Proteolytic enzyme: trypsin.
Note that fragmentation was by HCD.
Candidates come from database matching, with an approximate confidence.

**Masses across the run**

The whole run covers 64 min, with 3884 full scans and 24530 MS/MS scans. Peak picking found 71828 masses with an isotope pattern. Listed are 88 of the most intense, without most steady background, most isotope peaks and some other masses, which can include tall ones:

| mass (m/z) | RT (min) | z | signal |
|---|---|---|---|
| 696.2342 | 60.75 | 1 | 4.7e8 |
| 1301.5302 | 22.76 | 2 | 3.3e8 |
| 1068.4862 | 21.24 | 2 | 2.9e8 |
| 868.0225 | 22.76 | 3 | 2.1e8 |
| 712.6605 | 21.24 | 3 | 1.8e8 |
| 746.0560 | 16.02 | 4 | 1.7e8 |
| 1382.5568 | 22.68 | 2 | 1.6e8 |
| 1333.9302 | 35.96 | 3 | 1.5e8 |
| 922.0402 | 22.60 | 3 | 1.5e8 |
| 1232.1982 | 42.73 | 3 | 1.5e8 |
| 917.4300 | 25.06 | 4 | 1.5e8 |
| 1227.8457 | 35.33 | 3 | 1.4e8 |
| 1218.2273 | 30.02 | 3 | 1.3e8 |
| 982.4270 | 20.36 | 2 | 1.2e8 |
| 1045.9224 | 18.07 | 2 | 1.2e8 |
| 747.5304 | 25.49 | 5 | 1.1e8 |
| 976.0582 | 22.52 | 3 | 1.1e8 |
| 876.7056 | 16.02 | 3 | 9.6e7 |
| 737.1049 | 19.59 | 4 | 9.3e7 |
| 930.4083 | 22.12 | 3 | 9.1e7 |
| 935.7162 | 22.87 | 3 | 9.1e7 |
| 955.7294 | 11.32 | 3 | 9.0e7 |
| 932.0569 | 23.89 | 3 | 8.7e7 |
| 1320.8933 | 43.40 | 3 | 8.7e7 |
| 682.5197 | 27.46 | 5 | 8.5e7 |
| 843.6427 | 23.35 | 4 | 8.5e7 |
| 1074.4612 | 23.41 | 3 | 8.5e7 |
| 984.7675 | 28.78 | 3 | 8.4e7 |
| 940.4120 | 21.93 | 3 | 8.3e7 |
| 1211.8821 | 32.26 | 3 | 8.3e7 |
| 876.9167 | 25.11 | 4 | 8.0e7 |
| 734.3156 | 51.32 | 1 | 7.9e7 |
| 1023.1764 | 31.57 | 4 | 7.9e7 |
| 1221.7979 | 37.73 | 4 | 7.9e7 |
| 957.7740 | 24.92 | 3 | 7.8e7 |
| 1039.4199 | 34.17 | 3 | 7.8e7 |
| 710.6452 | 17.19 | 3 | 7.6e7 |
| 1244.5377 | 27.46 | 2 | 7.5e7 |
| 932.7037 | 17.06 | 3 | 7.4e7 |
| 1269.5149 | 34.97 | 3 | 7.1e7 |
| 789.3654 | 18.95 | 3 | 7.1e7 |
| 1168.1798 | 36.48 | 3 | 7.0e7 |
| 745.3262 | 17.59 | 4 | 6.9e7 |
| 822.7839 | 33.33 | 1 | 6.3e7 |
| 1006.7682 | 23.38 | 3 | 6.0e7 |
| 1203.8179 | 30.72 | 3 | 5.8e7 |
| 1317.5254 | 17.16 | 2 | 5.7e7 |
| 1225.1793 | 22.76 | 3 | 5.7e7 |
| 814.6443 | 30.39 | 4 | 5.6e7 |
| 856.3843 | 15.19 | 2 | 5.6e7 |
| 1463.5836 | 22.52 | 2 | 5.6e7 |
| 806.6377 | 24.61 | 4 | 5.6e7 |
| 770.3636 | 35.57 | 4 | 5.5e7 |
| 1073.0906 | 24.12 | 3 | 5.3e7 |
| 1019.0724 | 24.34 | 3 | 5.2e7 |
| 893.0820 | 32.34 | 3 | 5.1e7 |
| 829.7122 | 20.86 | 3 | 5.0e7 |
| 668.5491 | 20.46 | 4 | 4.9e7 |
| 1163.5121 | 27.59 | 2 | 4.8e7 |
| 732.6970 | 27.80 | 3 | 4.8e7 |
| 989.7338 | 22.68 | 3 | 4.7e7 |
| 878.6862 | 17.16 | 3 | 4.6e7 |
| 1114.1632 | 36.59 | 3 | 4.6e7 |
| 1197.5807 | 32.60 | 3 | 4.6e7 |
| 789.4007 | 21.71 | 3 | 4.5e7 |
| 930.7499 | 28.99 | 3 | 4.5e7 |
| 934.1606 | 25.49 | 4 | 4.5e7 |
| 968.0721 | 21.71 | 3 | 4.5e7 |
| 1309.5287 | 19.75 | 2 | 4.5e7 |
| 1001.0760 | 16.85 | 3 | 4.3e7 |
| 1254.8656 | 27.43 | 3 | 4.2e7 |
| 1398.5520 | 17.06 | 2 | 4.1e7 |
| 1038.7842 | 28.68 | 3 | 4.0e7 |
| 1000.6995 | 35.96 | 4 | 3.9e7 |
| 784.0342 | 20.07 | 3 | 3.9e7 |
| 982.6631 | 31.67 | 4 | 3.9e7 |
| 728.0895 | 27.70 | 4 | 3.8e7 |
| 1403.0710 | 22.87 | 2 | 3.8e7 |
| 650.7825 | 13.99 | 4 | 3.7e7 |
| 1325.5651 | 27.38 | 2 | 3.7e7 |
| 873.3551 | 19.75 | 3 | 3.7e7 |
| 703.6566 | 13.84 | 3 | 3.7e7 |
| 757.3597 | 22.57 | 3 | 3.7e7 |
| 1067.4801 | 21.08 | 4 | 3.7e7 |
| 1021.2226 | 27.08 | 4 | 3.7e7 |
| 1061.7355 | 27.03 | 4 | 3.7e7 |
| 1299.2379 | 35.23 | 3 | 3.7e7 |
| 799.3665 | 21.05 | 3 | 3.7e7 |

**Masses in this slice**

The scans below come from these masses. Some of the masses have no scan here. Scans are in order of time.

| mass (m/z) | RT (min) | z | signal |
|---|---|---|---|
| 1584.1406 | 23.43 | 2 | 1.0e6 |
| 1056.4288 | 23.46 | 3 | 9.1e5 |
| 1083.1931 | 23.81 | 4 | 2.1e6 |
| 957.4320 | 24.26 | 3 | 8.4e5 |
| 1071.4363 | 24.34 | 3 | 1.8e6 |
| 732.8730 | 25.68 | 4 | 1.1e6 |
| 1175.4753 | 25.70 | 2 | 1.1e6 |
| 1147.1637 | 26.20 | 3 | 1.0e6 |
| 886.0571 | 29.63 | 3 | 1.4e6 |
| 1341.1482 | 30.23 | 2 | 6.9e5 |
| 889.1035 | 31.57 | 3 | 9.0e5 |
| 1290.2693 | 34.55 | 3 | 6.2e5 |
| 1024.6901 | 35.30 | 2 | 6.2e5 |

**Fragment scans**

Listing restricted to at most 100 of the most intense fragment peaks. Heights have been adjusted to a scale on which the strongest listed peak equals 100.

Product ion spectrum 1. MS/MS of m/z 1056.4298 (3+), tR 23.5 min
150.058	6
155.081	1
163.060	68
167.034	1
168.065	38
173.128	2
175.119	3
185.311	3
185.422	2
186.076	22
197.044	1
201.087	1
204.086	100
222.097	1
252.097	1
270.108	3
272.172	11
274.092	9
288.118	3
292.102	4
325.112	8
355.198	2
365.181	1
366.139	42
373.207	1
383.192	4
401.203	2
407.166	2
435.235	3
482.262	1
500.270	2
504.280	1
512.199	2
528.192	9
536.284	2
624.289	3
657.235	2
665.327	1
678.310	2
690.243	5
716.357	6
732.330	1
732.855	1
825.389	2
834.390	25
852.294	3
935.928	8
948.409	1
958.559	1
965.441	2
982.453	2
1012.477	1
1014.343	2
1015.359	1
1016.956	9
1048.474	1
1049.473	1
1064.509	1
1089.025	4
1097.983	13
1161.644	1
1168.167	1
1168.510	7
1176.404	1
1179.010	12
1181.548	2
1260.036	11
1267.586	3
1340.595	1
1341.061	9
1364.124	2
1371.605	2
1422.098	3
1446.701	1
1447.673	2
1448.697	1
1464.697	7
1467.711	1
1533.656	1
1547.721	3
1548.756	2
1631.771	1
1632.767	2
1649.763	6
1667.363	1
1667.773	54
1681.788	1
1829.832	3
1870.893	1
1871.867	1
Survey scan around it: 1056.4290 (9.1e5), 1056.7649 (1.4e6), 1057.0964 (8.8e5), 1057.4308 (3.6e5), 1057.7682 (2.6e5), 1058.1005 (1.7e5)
Putative peptide: EASIVGENETYPR carrying about 1703 Da of N-glycan of unsettled composition (90%)
Marked peaks:
* 168.065 = oxonium HexNAc-2H2O
* 175.119 = y1
* 186.076 = oxonium HexNAc-H2O
* 201.087 = b2
* 204.086 = oxonium HexNAc
* 270.108 = b3-H2O
* 272.172 = y2
* 288.118 = b3
* 366.139 = oxonium HexHexNAc
* 373.207 = a4
* 383.192 = b4-H2O
* 401.203 = b4
* 435.235 = y3
* 482.262 = b5-H2O
* 500.270 = b5
* 528.192 = oxonium Hex2HexNAc
* 536.284 = y4
* 665.327 = y5
* 678.310 = Y3³⁺
* 732.330 = Y4³⁺
* 732.855 = Y0²⁺
* 834.390 = Y1²⁺
* 935.928 = Y2²⁺
* 948.409 = y8-NH3
* 965.441 = y8
* 1016.956 = Y3²⁺
* 1064.509 = y9
* 1097.983 = Y4²⁺
* 1179.010 = Y5²⁺
* 1464.697 = Y0
* 1667.773 = Y1

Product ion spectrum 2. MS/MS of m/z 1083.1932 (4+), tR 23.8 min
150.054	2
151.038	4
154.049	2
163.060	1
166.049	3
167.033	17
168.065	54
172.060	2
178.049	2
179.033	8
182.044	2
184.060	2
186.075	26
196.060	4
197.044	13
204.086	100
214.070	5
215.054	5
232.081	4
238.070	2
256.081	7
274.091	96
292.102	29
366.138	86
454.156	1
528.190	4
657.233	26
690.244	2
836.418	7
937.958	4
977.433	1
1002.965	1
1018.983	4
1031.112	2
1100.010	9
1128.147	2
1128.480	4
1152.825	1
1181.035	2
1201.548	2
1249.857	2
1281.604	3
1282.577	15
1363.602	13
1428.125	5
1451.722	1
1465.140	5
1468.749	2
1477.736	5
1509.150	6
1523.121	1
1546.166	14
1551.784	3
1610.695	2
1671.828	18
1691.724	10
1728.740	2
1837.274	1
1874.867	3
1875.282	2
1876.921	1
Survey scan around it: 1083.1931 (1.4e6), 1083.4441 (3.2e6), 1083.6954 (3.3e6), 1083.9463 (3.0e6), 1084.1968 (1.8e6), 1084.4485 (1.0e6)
Putative peptide: not identified

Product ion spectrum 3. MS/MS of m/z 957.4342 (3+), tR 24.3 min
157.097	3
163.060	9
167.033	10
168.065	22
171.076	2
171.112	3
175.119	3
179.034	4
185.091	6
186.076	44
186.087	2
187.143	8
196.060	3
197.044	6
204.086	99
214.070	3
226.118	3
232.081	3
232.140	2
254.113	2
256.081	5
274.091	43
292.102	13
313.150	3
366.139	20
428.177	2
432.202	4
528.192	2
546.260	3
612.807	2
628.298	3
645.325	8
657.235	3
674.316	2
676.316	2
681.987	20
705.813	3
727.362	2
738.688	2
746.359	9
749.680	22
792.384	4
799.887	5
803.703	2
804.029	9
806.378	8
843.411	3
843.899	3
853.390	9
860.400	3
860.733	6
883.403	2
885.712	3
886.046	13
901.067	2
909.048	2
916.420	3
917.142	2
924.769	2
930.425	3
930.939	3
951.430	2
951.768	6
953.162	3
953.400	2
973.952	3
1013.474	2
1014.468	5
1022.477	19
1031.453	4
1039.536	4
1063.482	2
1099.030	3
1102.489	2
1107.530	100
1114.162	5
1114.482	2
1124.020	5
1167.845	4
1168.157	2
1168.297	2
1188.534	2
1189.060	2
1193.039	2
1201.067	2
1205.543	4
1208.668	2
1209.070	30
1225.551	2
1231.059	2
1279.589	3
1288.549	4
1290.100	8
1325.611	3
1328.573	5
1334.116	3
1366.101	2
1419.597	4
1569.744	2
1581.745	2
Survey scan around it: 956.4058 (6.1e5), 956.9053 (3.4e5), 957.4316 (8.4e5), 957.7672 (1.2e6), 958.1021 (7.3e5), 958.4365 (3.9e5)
Putative peptide: AVPSSSSPQAQALTEDGRPC(+57.02)R + O-linked sugar of composition HexNAc1Hex1NeuAc1 (+656.228 Da) (site open) (90%)
Marked peaks:
* 157.097 = PS-CO internal
* 168.065 = oxonium HexNAc-2H2O
* 171.112 = b2
* 175.119 = y1
* 185.091 = PS internal
* 186.076 = oxonium HexNAc-H2O
* 204.086 = oxonium HexNAc
* 226.118 = PQ internal
* 274.091 = oxonium NeuAc-H2O
* 292.102 = oxonium NeuAc
* 313.150 = SPQ internal
* 366.139 = oxonium HexHexNAc
* 432.202 = y3
* 628.298 = y5-NH3
* 645.325 = y5
* 657.235 = oxonium HexHexNAcNeuAc
* 681.987 = y19³⁺
* 738.688 = Y0³⁺
* 799.887 = y14²⁺
* 806.378 = Y1³⁺
* 843.411 = y15²⁺
* 973.952 = y18²⁺
* 1013.474 = y19-H2O²⁺
* 1022.477 = y19²⁺
* 1107.530 = Y0²⁺
* 1209.070 = Y1²⁺
* 1569.744 = b16
* 1581.745 = y14-NH3

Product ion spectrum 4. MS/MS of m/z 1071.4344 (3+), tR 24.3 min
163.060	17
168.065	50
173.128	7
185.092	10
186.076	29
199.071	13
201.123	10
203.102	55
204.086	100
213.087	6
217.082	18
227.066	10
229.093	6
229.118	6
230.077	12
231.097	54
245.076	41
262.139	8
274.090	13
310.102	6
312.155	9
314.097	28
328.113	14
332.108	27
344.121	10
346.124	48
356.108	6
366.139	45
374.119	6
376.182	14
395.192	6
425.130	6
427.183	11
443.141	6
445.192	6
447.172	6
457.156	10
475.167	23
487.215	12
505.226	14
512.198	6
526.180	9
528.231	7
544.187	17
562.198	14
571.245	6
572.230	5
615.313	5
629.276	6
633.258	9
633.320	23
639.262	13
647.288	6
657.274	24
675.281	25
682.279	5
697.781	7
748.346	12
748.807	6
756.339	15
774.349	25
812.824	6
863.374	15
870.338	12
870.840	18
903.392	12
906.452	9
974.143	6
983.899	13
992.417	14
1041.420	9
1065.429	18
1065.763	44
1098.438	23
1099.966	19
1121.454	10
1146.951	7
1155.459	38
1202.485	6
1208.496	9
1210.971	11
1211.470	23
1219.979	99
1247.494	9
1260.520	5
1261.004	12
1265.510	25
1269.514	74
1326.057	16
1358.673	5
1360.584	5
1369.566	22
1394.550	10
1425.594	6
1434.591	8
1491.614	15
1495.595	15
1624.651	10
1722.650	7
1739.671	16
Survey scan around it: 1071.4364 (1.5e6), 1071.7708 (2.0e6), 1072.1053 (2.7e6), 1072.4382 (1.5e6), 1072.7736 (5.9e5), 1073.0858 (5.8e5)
Putative peptide: TEDESLVENNDNIDETEGSEEDDKENDK (99%)
Marked peaks:
* 173.128 = SL-CO internal
* 199.071 = ES-H2O internal
* 201.123 = SL internal
* 203.102 = a2
* 213.087 = b2-H2O
* 217.082 = ES internal
* 227.066 = ED-H2O internal
* 229.093 = NN internal
* 229.118 = VE internal
* 230.077 = ND internal
* 231.097 = b2
* 245.076 = ED internal
* 262.139 = y2
* 314.097 = DES-H2O internal
* 328.113 = b3-H2O
* 332.108 = DES internal
* 344.121 = NND internal
* 346.124 = b3
* 356.108 = EDE-H2O internal
* 374.119 = EDE internal
* 376.182 = y3
* 445.192 = DESL internal
* 447.172 = a4
* 457.156 = b4-H2O
* 475.167 = b4
* 487.215 = y4-H2O
* 505.226 = y4
* 544.187 = b5-H2O
* 562.198 = b5
* 615.313 = y5-H2O
* 633.258 = y11²⁺
* 633.320 = y5
* 647.288 = a6
* 657.274 = b6-H2O
* 675.281 = b6
* 697.781 = y12²⁺
* 748.346 = y6
* 756.339 = b7-H2O
* 774.349 = b7
* 812.824 = y14²⁺
* 863.374 = y7
* 870.338 = y15²⁺
* 870.840 = y15²⁺+i
* 903.392 = b8
* 983.899 = y17²⁺
* 992.417 = y8
* 1041.420 = y18²⁺
* 1065.429 = prec-H2O³⁺
* 1065.763 = prec-NH3³⁺
* 1098.438 = y19²⁺
* 1121.454 = y9
* 1146.951 = y20-NH3²⁺
* 1155.459 = y20²⁺
* 1208.496 = y10
* 1210.971 = y21-H2O²⁺
* 1211.470 = y21-NH3²⁺
* 1219.979 = y21²⁺
* 1247.494 = y11-H2O
* 1261.004 = y22-NH3²⁺
* 1265.510 = y11
* 1269.514 = y22²⁺
* 1326.057 = y23²⁺
* 1369.566 = y24²⁺
* 1394.550 = y12
* 1491.614 = y26²⁺
* 1495.595 = y13
* 1624.651 = y14
* 1722.650 = y15-NH3
* 1739.671 = y15

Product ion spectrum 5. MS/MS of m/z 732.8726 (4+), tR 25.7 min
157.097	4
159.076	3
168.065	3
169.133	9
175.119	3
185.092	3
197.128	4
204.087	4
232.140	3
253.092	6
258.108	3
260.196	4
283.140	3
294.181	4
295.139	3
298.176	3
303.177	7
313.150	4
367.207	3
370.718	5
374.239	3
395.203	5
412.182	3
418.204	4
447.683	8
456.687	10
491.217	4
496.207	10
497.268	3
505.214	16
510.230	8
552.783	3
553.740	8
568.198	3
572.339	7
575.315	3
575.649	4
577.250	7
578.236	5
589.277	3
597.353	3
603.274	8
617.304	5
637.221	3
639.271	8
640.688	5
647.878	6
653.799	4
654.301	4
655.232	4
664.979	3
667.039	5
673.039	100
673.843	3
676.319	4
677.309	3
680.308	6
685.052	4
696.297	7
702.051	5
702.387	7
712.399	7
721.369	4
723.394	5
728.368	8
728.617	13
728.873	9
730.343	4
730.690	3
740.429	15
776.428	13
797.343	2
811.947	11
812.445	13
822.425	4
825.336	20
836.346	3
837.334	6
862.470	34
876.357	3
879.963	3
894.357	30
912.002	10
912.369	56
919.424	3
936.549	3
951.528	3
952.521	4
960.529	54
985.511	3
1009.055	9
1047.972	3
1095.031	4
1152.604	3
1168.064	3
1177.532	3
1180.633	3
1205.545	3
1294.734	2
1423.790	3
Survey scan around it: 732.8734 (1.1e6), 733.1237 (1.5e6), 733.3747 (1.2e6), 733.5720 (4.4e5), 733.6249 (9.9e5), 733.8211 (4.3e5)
Putative peptide: SAVHDEGESPPVTAQETTRPVPAPTNLK (99%)
Marked peaks:
* 157.097 = SP-CO internal
* 159.076 = b2
* 169.133 = PV-CO internal
* 185.092 = SP internal
* 197.128 = PV internal
* 253.092 = HD internal
* 258.108 = QE internal
* 260.196 = y2
* 294.181 = PPV internal
* 295.139 = PTN-H2O internal
* 298.176 = PVT internal
* 313.150 = PTN internal
* 367.207 = a4
* 370.718 = y7²⁺
* 374.239 = y3
* 395.203 = b4
* 447.683 = b9-H2O²⁺
* 456.687 = b9²⁺
* 496.207 = b10-H2O²⁺
* 497.268 = PVTAQ internal
* 505.214 = b10²⁺
* 510.230 = b5
* 553.740 = b11²⁺
* 572.339 = y5
* 575.315 = y16³⁺
* 575.649 = y16³⁺+i
* 597.353 = y11²⁺
* 603.274 = b12²⁺
* 639.271 = b6
* 640.688 = y18³⁺
* 647.878 = y12²⁺
* 653.799 = b13²⁺
* 654.301 = b13²⁺+i
* 664.979 = b19³⁺
* 673.039 = y19³⁺
* 680.308 = b14-H2O²⁺
* 696.297 = b7
* 702.051 = y20³⁺
* 702.387 = y20³⁺+i
* 712.399 = y13²⁺
* 728.368 = prec-H2O⁴⁺
* 728.617 = prec-NH3⁴⁺
* 728.873 = prec-NH3⁴⁺+i
* 740.429 = y7
* 776.428 = y14²⁺
* 797.343 = a8
* 811.947 = y15²⁺
* 812.445 = y15²⁺+i
* 825.336 = b8
* 862.470 = y16²⁺
* 894.357 = b9-H2O
* 912.002 = y17²⁺
* 912.369 = b9
* 936.549 = y9
* 951.528 = y18-H2O²⁺
* 960.529 = y18²⁺
* 1009.055 = y19²⁺
* 1095.031 = b21²⁺
* 1205.545 = b12
* 1294.734 = y12
* 1423.790 = y13

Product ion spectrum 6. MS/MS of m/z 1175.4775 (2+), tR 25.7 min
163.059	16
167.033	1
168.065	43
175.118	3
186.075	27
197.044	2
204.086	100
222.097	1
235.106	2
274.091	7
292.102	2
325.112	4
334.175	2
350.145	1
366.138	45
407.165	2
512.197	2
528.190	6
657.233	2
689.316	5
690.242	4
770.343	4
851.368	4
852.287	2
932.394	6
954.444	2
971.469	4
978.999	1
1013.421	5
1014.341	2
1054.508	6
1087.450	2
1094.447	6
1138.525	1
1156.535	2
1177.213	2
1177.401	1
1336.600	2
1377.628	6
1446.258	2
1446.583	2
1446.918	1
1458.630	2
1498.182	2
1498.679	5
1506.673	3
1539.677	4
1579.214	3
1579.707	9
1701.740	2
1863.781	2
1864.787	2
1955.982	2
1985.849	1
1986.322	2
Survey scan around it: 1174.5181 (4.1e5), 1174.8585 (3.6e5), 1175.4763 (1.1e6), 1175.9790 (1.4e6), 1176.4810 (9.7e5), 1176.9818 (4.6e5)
Putative peptide: YAVYWNR with an N-glycan of about 1378 Da, composition not settled (90%)
Marked peaks:
* 168.065 = oxonium HexNAc-2H2O
* 175.118 = y1
* 186.075 = oxonium HexNAc-H2O
* 204.086 = oxonium HexNAc
* 235.106 = b2
* 334.175 = b3
* 366.138 = oxonium HexHexNAc
* 528.190 = oxonium Hex2HexNAc
* 689.316 = Y2²⁺
* 770.343 = Y3²⁺
* 851.368 = Y4²⁺
* 932.394 = Y5²⁺
* 971.469 = Y0
* 1377.628 = Y2
* 1539.677 = Y3
* 1701.740 = Y4
* 1863.781 = Y5
* 1864.787 = Y5+i

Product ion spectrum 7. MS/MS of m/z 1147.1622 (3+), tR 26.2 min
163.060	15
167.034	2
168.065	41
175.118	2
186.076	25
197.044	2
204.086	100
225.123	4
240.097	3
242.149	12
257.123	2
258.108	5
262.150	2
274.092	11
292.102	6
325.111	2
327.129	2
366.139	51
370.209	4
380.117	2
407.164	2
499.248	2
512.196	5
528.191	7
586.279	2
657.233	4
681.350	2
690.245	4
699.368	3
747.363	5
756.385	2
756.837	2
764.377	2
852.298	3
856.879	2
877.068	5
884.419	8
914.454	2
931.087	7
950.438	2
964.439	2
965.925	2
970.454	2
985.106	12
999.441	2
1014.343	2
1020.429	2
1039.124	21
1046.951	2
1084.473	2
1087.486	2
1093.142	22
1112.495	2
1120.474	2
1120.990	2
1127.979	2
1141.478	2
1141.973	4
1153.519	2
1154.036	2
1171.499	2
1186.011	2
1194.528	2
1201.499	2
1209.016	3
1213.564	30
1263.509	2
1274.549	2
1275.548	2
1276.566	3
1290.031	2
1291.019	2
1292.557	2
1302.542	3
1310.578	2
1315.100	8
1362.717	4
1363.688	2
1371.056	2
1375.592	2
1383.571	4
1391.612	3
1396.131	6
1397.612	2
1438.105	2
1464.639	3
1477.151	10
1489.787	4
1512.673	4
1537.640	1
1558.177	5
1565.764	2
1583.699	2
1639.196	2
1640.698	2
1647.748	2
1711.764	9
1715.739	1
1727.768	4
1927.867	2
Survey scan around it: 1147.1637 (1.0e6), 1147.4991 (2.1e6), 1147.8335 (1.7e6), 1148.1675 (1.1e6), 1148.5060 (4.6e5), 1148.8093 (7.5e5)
Putative peptide: IQQESLGSAPLMGDDHPNASR carrying about 1216 Da of N-glycan of unsettled composition (90%)
Marked peaks:
* 168.065 = oxonium HexNAc-2H2O
* 175.118 = y1
* 186.076 = oxonium HexNAc-H2O
* 204.086 = oxonium HexNAc
* 225.123 = b2-NH3
* 240.097 = QE-H2O internal
* 242.149 = b2
* 257.123 = QQ internal
* 258.108 = QE internal
* 262.150 = y2
* 366.139 = oxonium HexHexNAc
* 370.209 = b3
* 499.248 = b4
* 528.191 = oxonium Hex2HexNAc
* 586.279 = b5
* 681.350 = y6
* 699.368 = b6
* 756.385 = b7
* 877.068 = Y2³⁺
* 914.454 = b9
* 931.087 = Y3³⁺
* 985.106 = Y4³⁺
* 1039.124 = Y5³⁺
* 1194.528 = y11-H2O
* 1213.564 = Y1²⁺
* 1292.557 = y12-NH3
* 1315.100 = Y2²⁺
* 1396.131 = Y3²⁺
* 1477.151 = Y4²⁺
* 1558.177 = Y5²⁺

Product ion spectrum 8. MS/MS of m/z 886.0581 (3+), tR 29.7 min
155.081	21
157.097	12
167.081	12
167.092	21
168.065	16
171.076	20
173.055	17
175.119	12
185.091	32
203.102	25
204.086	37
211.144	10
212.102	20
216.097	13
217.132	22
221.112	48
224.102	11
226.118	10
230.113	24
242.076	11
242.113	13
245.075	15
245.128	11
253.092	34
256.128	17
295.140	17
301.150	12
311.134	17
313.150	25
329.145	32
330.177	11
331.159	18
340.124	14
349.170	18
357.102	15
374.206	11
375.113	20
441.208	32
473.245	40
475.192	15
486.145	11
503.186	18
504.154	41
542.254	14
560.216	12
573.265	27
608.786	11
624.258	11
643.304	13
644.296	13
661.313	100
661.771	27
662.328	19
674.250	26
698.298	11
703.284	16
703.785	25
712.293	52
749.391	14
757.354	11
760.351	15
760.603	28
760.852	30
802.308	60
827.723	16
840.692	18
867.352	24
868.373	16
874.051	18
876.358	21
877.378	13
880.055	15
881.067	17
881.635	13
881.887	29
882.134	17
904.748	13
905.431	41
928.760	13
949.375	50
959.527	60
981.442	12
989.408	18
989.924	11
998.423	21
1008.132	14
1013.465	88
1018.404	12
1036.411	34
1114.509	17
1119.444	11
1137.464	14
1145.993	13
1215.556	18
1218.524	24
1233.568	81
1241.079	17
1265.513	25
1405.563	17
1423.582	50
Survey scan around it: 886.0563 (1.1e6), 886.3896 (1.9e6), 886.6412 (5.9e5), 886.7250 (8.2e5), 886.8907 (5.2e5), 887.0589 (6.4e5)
Putative peptide: HDSYGNQFSTQGTPSGSPFPSQQTT (99%)
Marked peaks:
* 157.097 = PS-CO internal
* 167.081 = PS-H2O internal
* 185.091 = PS internal
* 203.102 = y2-H2O
* 212.102 = TQ-H2O internal
* 216.097 = SQ internal
* 217.132 = PF-CO internal
* 221.112 = y2
* 224.102 = PSG-H2O internal
* 230.113 = TQ internal
* 242.113 = PSG internal
* 245.128 = PF internal
* 253.092 = b2
* 256.128 = GTP internal
* 295.140 = PSQ-H2O internal
* 313.150 = PSQ internal
* 329.145 = PSGS internal
* 331.159 = y3-H2O
* 340.124 = b3
* 349.170 = y3
* 441.208 = PSQQ internal
* 475.192 = b8²⁺
* 503.186 = b4
* 542.254 = PSQQT internal
* 573.265 = PSGSPF internal
* 624.258 = b11-H2O²⁺
* 643.304 = y6-H2O
* 661.313 = y6
* 661.771 = b12²⁺
* 674.250 = b6
* 703.284 = b13-H2O²⁺
* 703.785 = b13-NH3²⁺
* 712.293 = b13²⁺
* 802.308 = b7
* 867.352 = b17-H2O²⁺
* 876.358 = b17²⁺
* 880.055 = prec-H2O³⁺
* 905.431 = y8
* 949.375 = b8
* 998.423 = b19²⁺
* 1018.404 = b9-H2O
* 1036.411 = b9
* 1119.444 = b10-H2O
* 1137.464 = b10
* 1215.556 = y12-H2O
* 1218.524 = b23²⁺
* 1233.568 = y12
* 1265.513 = b11
* 1405.563 = b13-H2O
* 1423.582 = b13

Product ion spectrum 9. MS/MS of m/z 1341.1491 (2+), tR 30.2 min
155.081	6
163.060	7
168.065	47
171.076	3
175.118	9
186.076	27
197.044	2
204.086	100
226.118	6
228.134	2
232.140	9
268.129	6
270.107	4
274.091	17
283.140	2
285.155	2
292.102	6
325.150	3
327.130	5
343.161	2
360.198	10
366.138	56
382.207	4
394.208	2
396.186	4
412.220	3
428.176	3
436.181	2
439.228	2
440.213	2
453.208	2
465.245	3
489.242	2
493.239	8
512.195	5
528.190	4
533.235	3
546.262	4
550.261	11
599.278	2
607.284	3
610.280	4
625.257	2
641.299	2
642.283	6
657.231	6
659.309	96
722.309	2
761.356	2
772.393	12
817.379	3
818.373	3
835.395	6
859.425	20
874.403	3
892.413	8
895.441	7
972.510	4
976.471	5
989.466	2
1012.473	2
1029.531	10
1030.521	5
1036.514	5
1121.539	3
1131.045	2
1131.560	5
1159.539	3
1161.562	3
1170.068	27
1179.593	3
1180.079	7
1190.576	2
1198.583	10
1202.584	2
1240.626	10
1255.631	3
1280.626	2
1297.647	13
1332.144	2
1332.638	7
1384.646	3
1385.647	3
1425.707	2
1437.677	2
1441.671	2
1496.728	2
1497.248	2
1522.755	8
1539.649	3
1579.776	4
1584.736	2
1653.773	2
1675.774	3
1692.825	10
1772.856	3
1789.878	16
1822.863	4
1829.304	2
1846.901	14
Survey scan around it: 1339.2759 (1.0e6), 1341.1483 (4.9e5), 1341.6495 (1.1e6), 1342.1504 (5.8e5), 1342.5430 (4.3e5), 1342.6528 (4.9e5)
Putative peptide: GDIGPP(+15.99)GPQGPP(+15.99)GPQGPNGLSIP(+15.99)GEQGR (75%)
Marked peaks:
* 155.081 = GP internal
* 171.076 = P(+15.99)G internal
* 175.118 = y1
* 226.118 = PQ internal
* 232.140 = y2
* 268.129 = b3-H2O
* 283.140 = GPQ internal
* 285.155 = NGL internal
* 325.150 = b4-H2O
* 343.161 = b4
* 360.198 = y3
* 382.207 = PNGL internal
* 396.186 = P(+15.99)GPQ internal
* 412.220 = a5
* 428.176 = P(+15.99)GEQ internal
* 440.213 = b5
* 453.208 = P(+15.99)GPQG internal
* 489.242 = y4
* 493.239 = PP(+15.99)GPQ internal
* 546.262 = y5
* 550.261 = PP(+15.99)GPQG internal
* 610.280 = b7
* 641.299 = y6-H2O
* 642.283 = y6-NH3
* 659.309 = y6
* 772.393 = y7
* 817.379 = b9-H2O
* 818.373 = b9-NH3
* 835.395 = b9
* 859.425 = y8
* 874.403 = b10-H2O
* 892.413 = b10
* 895.441 = y18²⁺
* 972.510 = y9
* 989.466 = b11
* 1029.531 = y10
* 1036.514 = y21²⁺
* 1121.539 = y23²⁺
* 1159.539 = b13
* 1161.562 = y24-NH3²⁺
* 1170.068 = y24²⁺
* 1198.583 = y25²⁺
* 1240.626 = y12
* 1280.626 = y13-NH3
* 1297.647 = y13
* 1332.144 = prec-H2O²⁺
* 1332.638 = prec-NH3²⁺
* 1384.646 = b15
* 1385.647 = b15+i
* 1425.707 = y14
* 1441.671 = b16
* 1522.755 = y15
* 1579.776 = y16
* 1692.825 = y17
* 1772.856 = y18-NH3
* 1789.878 = y18
* 1822.863 = b20
* 1846.901 = y19

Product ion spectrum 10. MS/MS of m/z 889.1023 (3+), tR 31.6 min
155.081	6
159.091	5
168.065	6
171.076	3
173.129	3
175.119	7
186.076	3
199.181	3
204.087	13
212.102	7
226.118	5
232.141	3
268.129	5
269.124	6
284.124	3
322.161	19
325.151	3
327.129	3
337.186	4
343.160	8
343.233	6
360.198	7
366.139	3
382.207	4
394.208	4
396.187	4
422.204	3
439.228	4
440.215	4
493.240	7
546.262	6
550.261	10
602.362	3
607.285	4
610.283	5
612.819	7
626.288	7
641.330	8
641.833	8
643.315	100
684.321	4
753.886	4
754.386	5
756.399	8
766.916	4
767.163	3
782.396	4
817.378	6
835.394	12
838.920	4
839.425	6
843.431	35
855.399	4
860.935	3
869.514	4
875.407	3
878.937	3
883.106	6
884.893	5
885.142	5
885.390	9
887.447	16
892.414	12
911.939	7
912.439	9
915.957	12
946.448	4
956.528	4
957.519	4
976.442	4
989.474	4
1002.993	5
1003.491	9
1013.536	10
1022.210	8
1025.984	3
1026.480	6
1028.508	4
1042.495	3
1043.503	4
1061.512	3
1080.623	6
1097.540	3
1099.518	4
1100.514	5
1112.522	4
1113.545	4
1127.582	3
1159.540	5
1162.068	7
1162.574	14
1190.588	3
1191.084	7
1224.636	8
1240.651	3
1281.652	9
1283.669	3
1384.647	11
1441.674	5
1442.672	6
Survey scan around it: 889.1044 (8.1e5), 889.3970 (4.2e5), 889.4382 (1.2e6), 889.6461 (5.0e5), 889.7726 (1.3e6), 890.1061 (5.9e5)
Putative peptide: GDIGPP(+15.99)GPQGPP(+15.99)GPQGPNGLSIPGEQGR (75%)
Marked peaks:
* 155.081 = GP internal
* 171.076 = P(+15.99)G internal
* 175.119 = y1
* 212.102 = PN internal
* 226.118 = PQ internal
* 232.141 = y2
* 268.129 = b3-H2O
* 269.124 = GPN internal
* 284.124 = PGE internal
* 322.161 = y6²⁺
* 325.151 = b4-H2O
* 343.160 = b4
* 360.198 = y3
* 382.207 = PNGL internal
* 396.187 = P(+15.99)GPQ internal
* 422.204 = b5-H2O
* 440.215 = b5
* 493.240 = PP(+15.99)GPQ internal
* 546.262 = y5
* 550.261 = PP(+15.99)GPQG internal
* 610.283 = b7
* 612.819 = y12²⁺
* 626.288 = y6-NH3
* 641.330 = y13²⁺
* 641.833 = y13²⁺+i
* 643.315 = y6
* 753.886 = y15²⁺
* 754.386 = y15²⁺+i
* 756.399 = y7
* 782.396 = y16²⁺
* 817.378 = b9-H2O
* 835.394 = b9
* 838.920 = y17²⁺
* 839.425 = y17²⁺+i
* 843.431 = y8
* 878.937 = y18-NH3²⁺
* 883.106 = prec-H2O³⁺
* 887.447 = y18²⁺
* 892.414 = b10
* 915.957 = y19²⁺
* 989.474 = b11
* 1013.536 = y10
* 1028.508 = y21²⁺
* 1113.545 = y23²⁺
* 1127.582 = y11
* 1159.540 = b13
* 1162.068 = y24²⁺
* 1162.574 = y24²⁺+i
* 1190.588 = y25²⁺
* 1191.084 = y25²⁺+i
* 1224.636 = y12
* 1281.652 = y13
* 1384.647 = b15
* 1441.674 = b16
* 1442.672 = b16+i

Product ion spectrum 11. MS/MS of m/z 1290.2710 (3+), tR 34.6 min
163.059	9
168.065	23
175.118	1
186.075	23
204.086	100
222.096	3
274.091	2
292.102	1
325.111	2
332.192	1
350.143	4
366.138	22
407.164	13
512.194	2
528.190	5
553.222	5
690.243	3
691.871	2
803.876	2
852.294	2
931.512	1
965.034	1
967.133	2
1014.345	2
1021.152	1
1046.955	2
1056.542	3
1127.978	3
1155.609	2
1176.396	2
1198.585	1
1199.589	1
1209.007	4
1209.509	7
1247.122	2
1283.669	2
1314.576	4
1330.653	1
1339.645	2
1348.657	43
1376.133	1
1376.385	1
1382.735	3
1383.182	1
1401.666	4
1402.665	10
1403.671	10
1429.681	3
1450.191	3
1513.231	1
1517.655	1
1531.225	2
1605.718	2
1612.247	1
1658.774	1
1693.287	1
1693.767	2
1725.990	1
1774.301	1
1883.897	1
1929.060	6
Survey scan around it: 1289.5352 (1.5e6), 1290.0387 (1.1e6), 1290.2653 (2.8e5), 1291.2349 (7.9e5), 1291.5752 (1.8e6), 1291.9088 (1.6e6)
Putative peptide: no confident match

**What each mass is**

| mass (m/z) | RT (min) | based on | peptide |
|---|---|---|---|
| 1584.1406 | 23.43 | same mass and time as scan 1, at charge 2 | EASIVGENETYPR carrying about 1703 Da of N-glycan of unsettled composition |
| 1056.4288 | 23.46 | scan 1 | EASIVGENETYPR plus an N-glycan near 1703 Da; its composition is open |
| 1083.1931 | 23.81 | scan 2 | no label |
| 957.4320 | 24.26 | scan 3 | AVPSSSSPQAQALTEDGRPC(+57.02)R, carrying O-linked sugar of composition HexNAc1Hex1NeuAc1 (+656.228 Da) at an undetermined site |
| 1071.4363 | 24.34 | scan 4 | TEDESLVENNDNIDETEGSEEDDKENDK |
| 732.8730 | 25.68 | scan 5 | SAVHDEGESPPVTAQETTRPVPAPTNLK |
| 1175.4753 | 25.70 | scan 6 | YAVYWNR with an N-glycan of about 1378 Da, composition not settled |
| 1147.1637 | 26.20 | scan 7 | IQQESLGSAPLMGDDHPNASR with an N-glycan of about 1216 Da, composition not settled |
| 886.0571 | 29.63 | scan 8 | HDSYGNQFSTQGTPSGSPFPSQQTT |
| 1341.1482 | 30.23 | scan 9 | GDIGPP(+15.99)GPQGPP(+15.99)GPQGPNGLSIP(+15.99)GEQGR (uncertain) |
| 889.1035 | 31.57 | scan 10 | GDIGPP(+15.99)GPQGPP(+15.99)GPQGPNGLSIPGEQGR (uncertain) |
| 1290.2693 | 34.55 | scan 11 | no label |
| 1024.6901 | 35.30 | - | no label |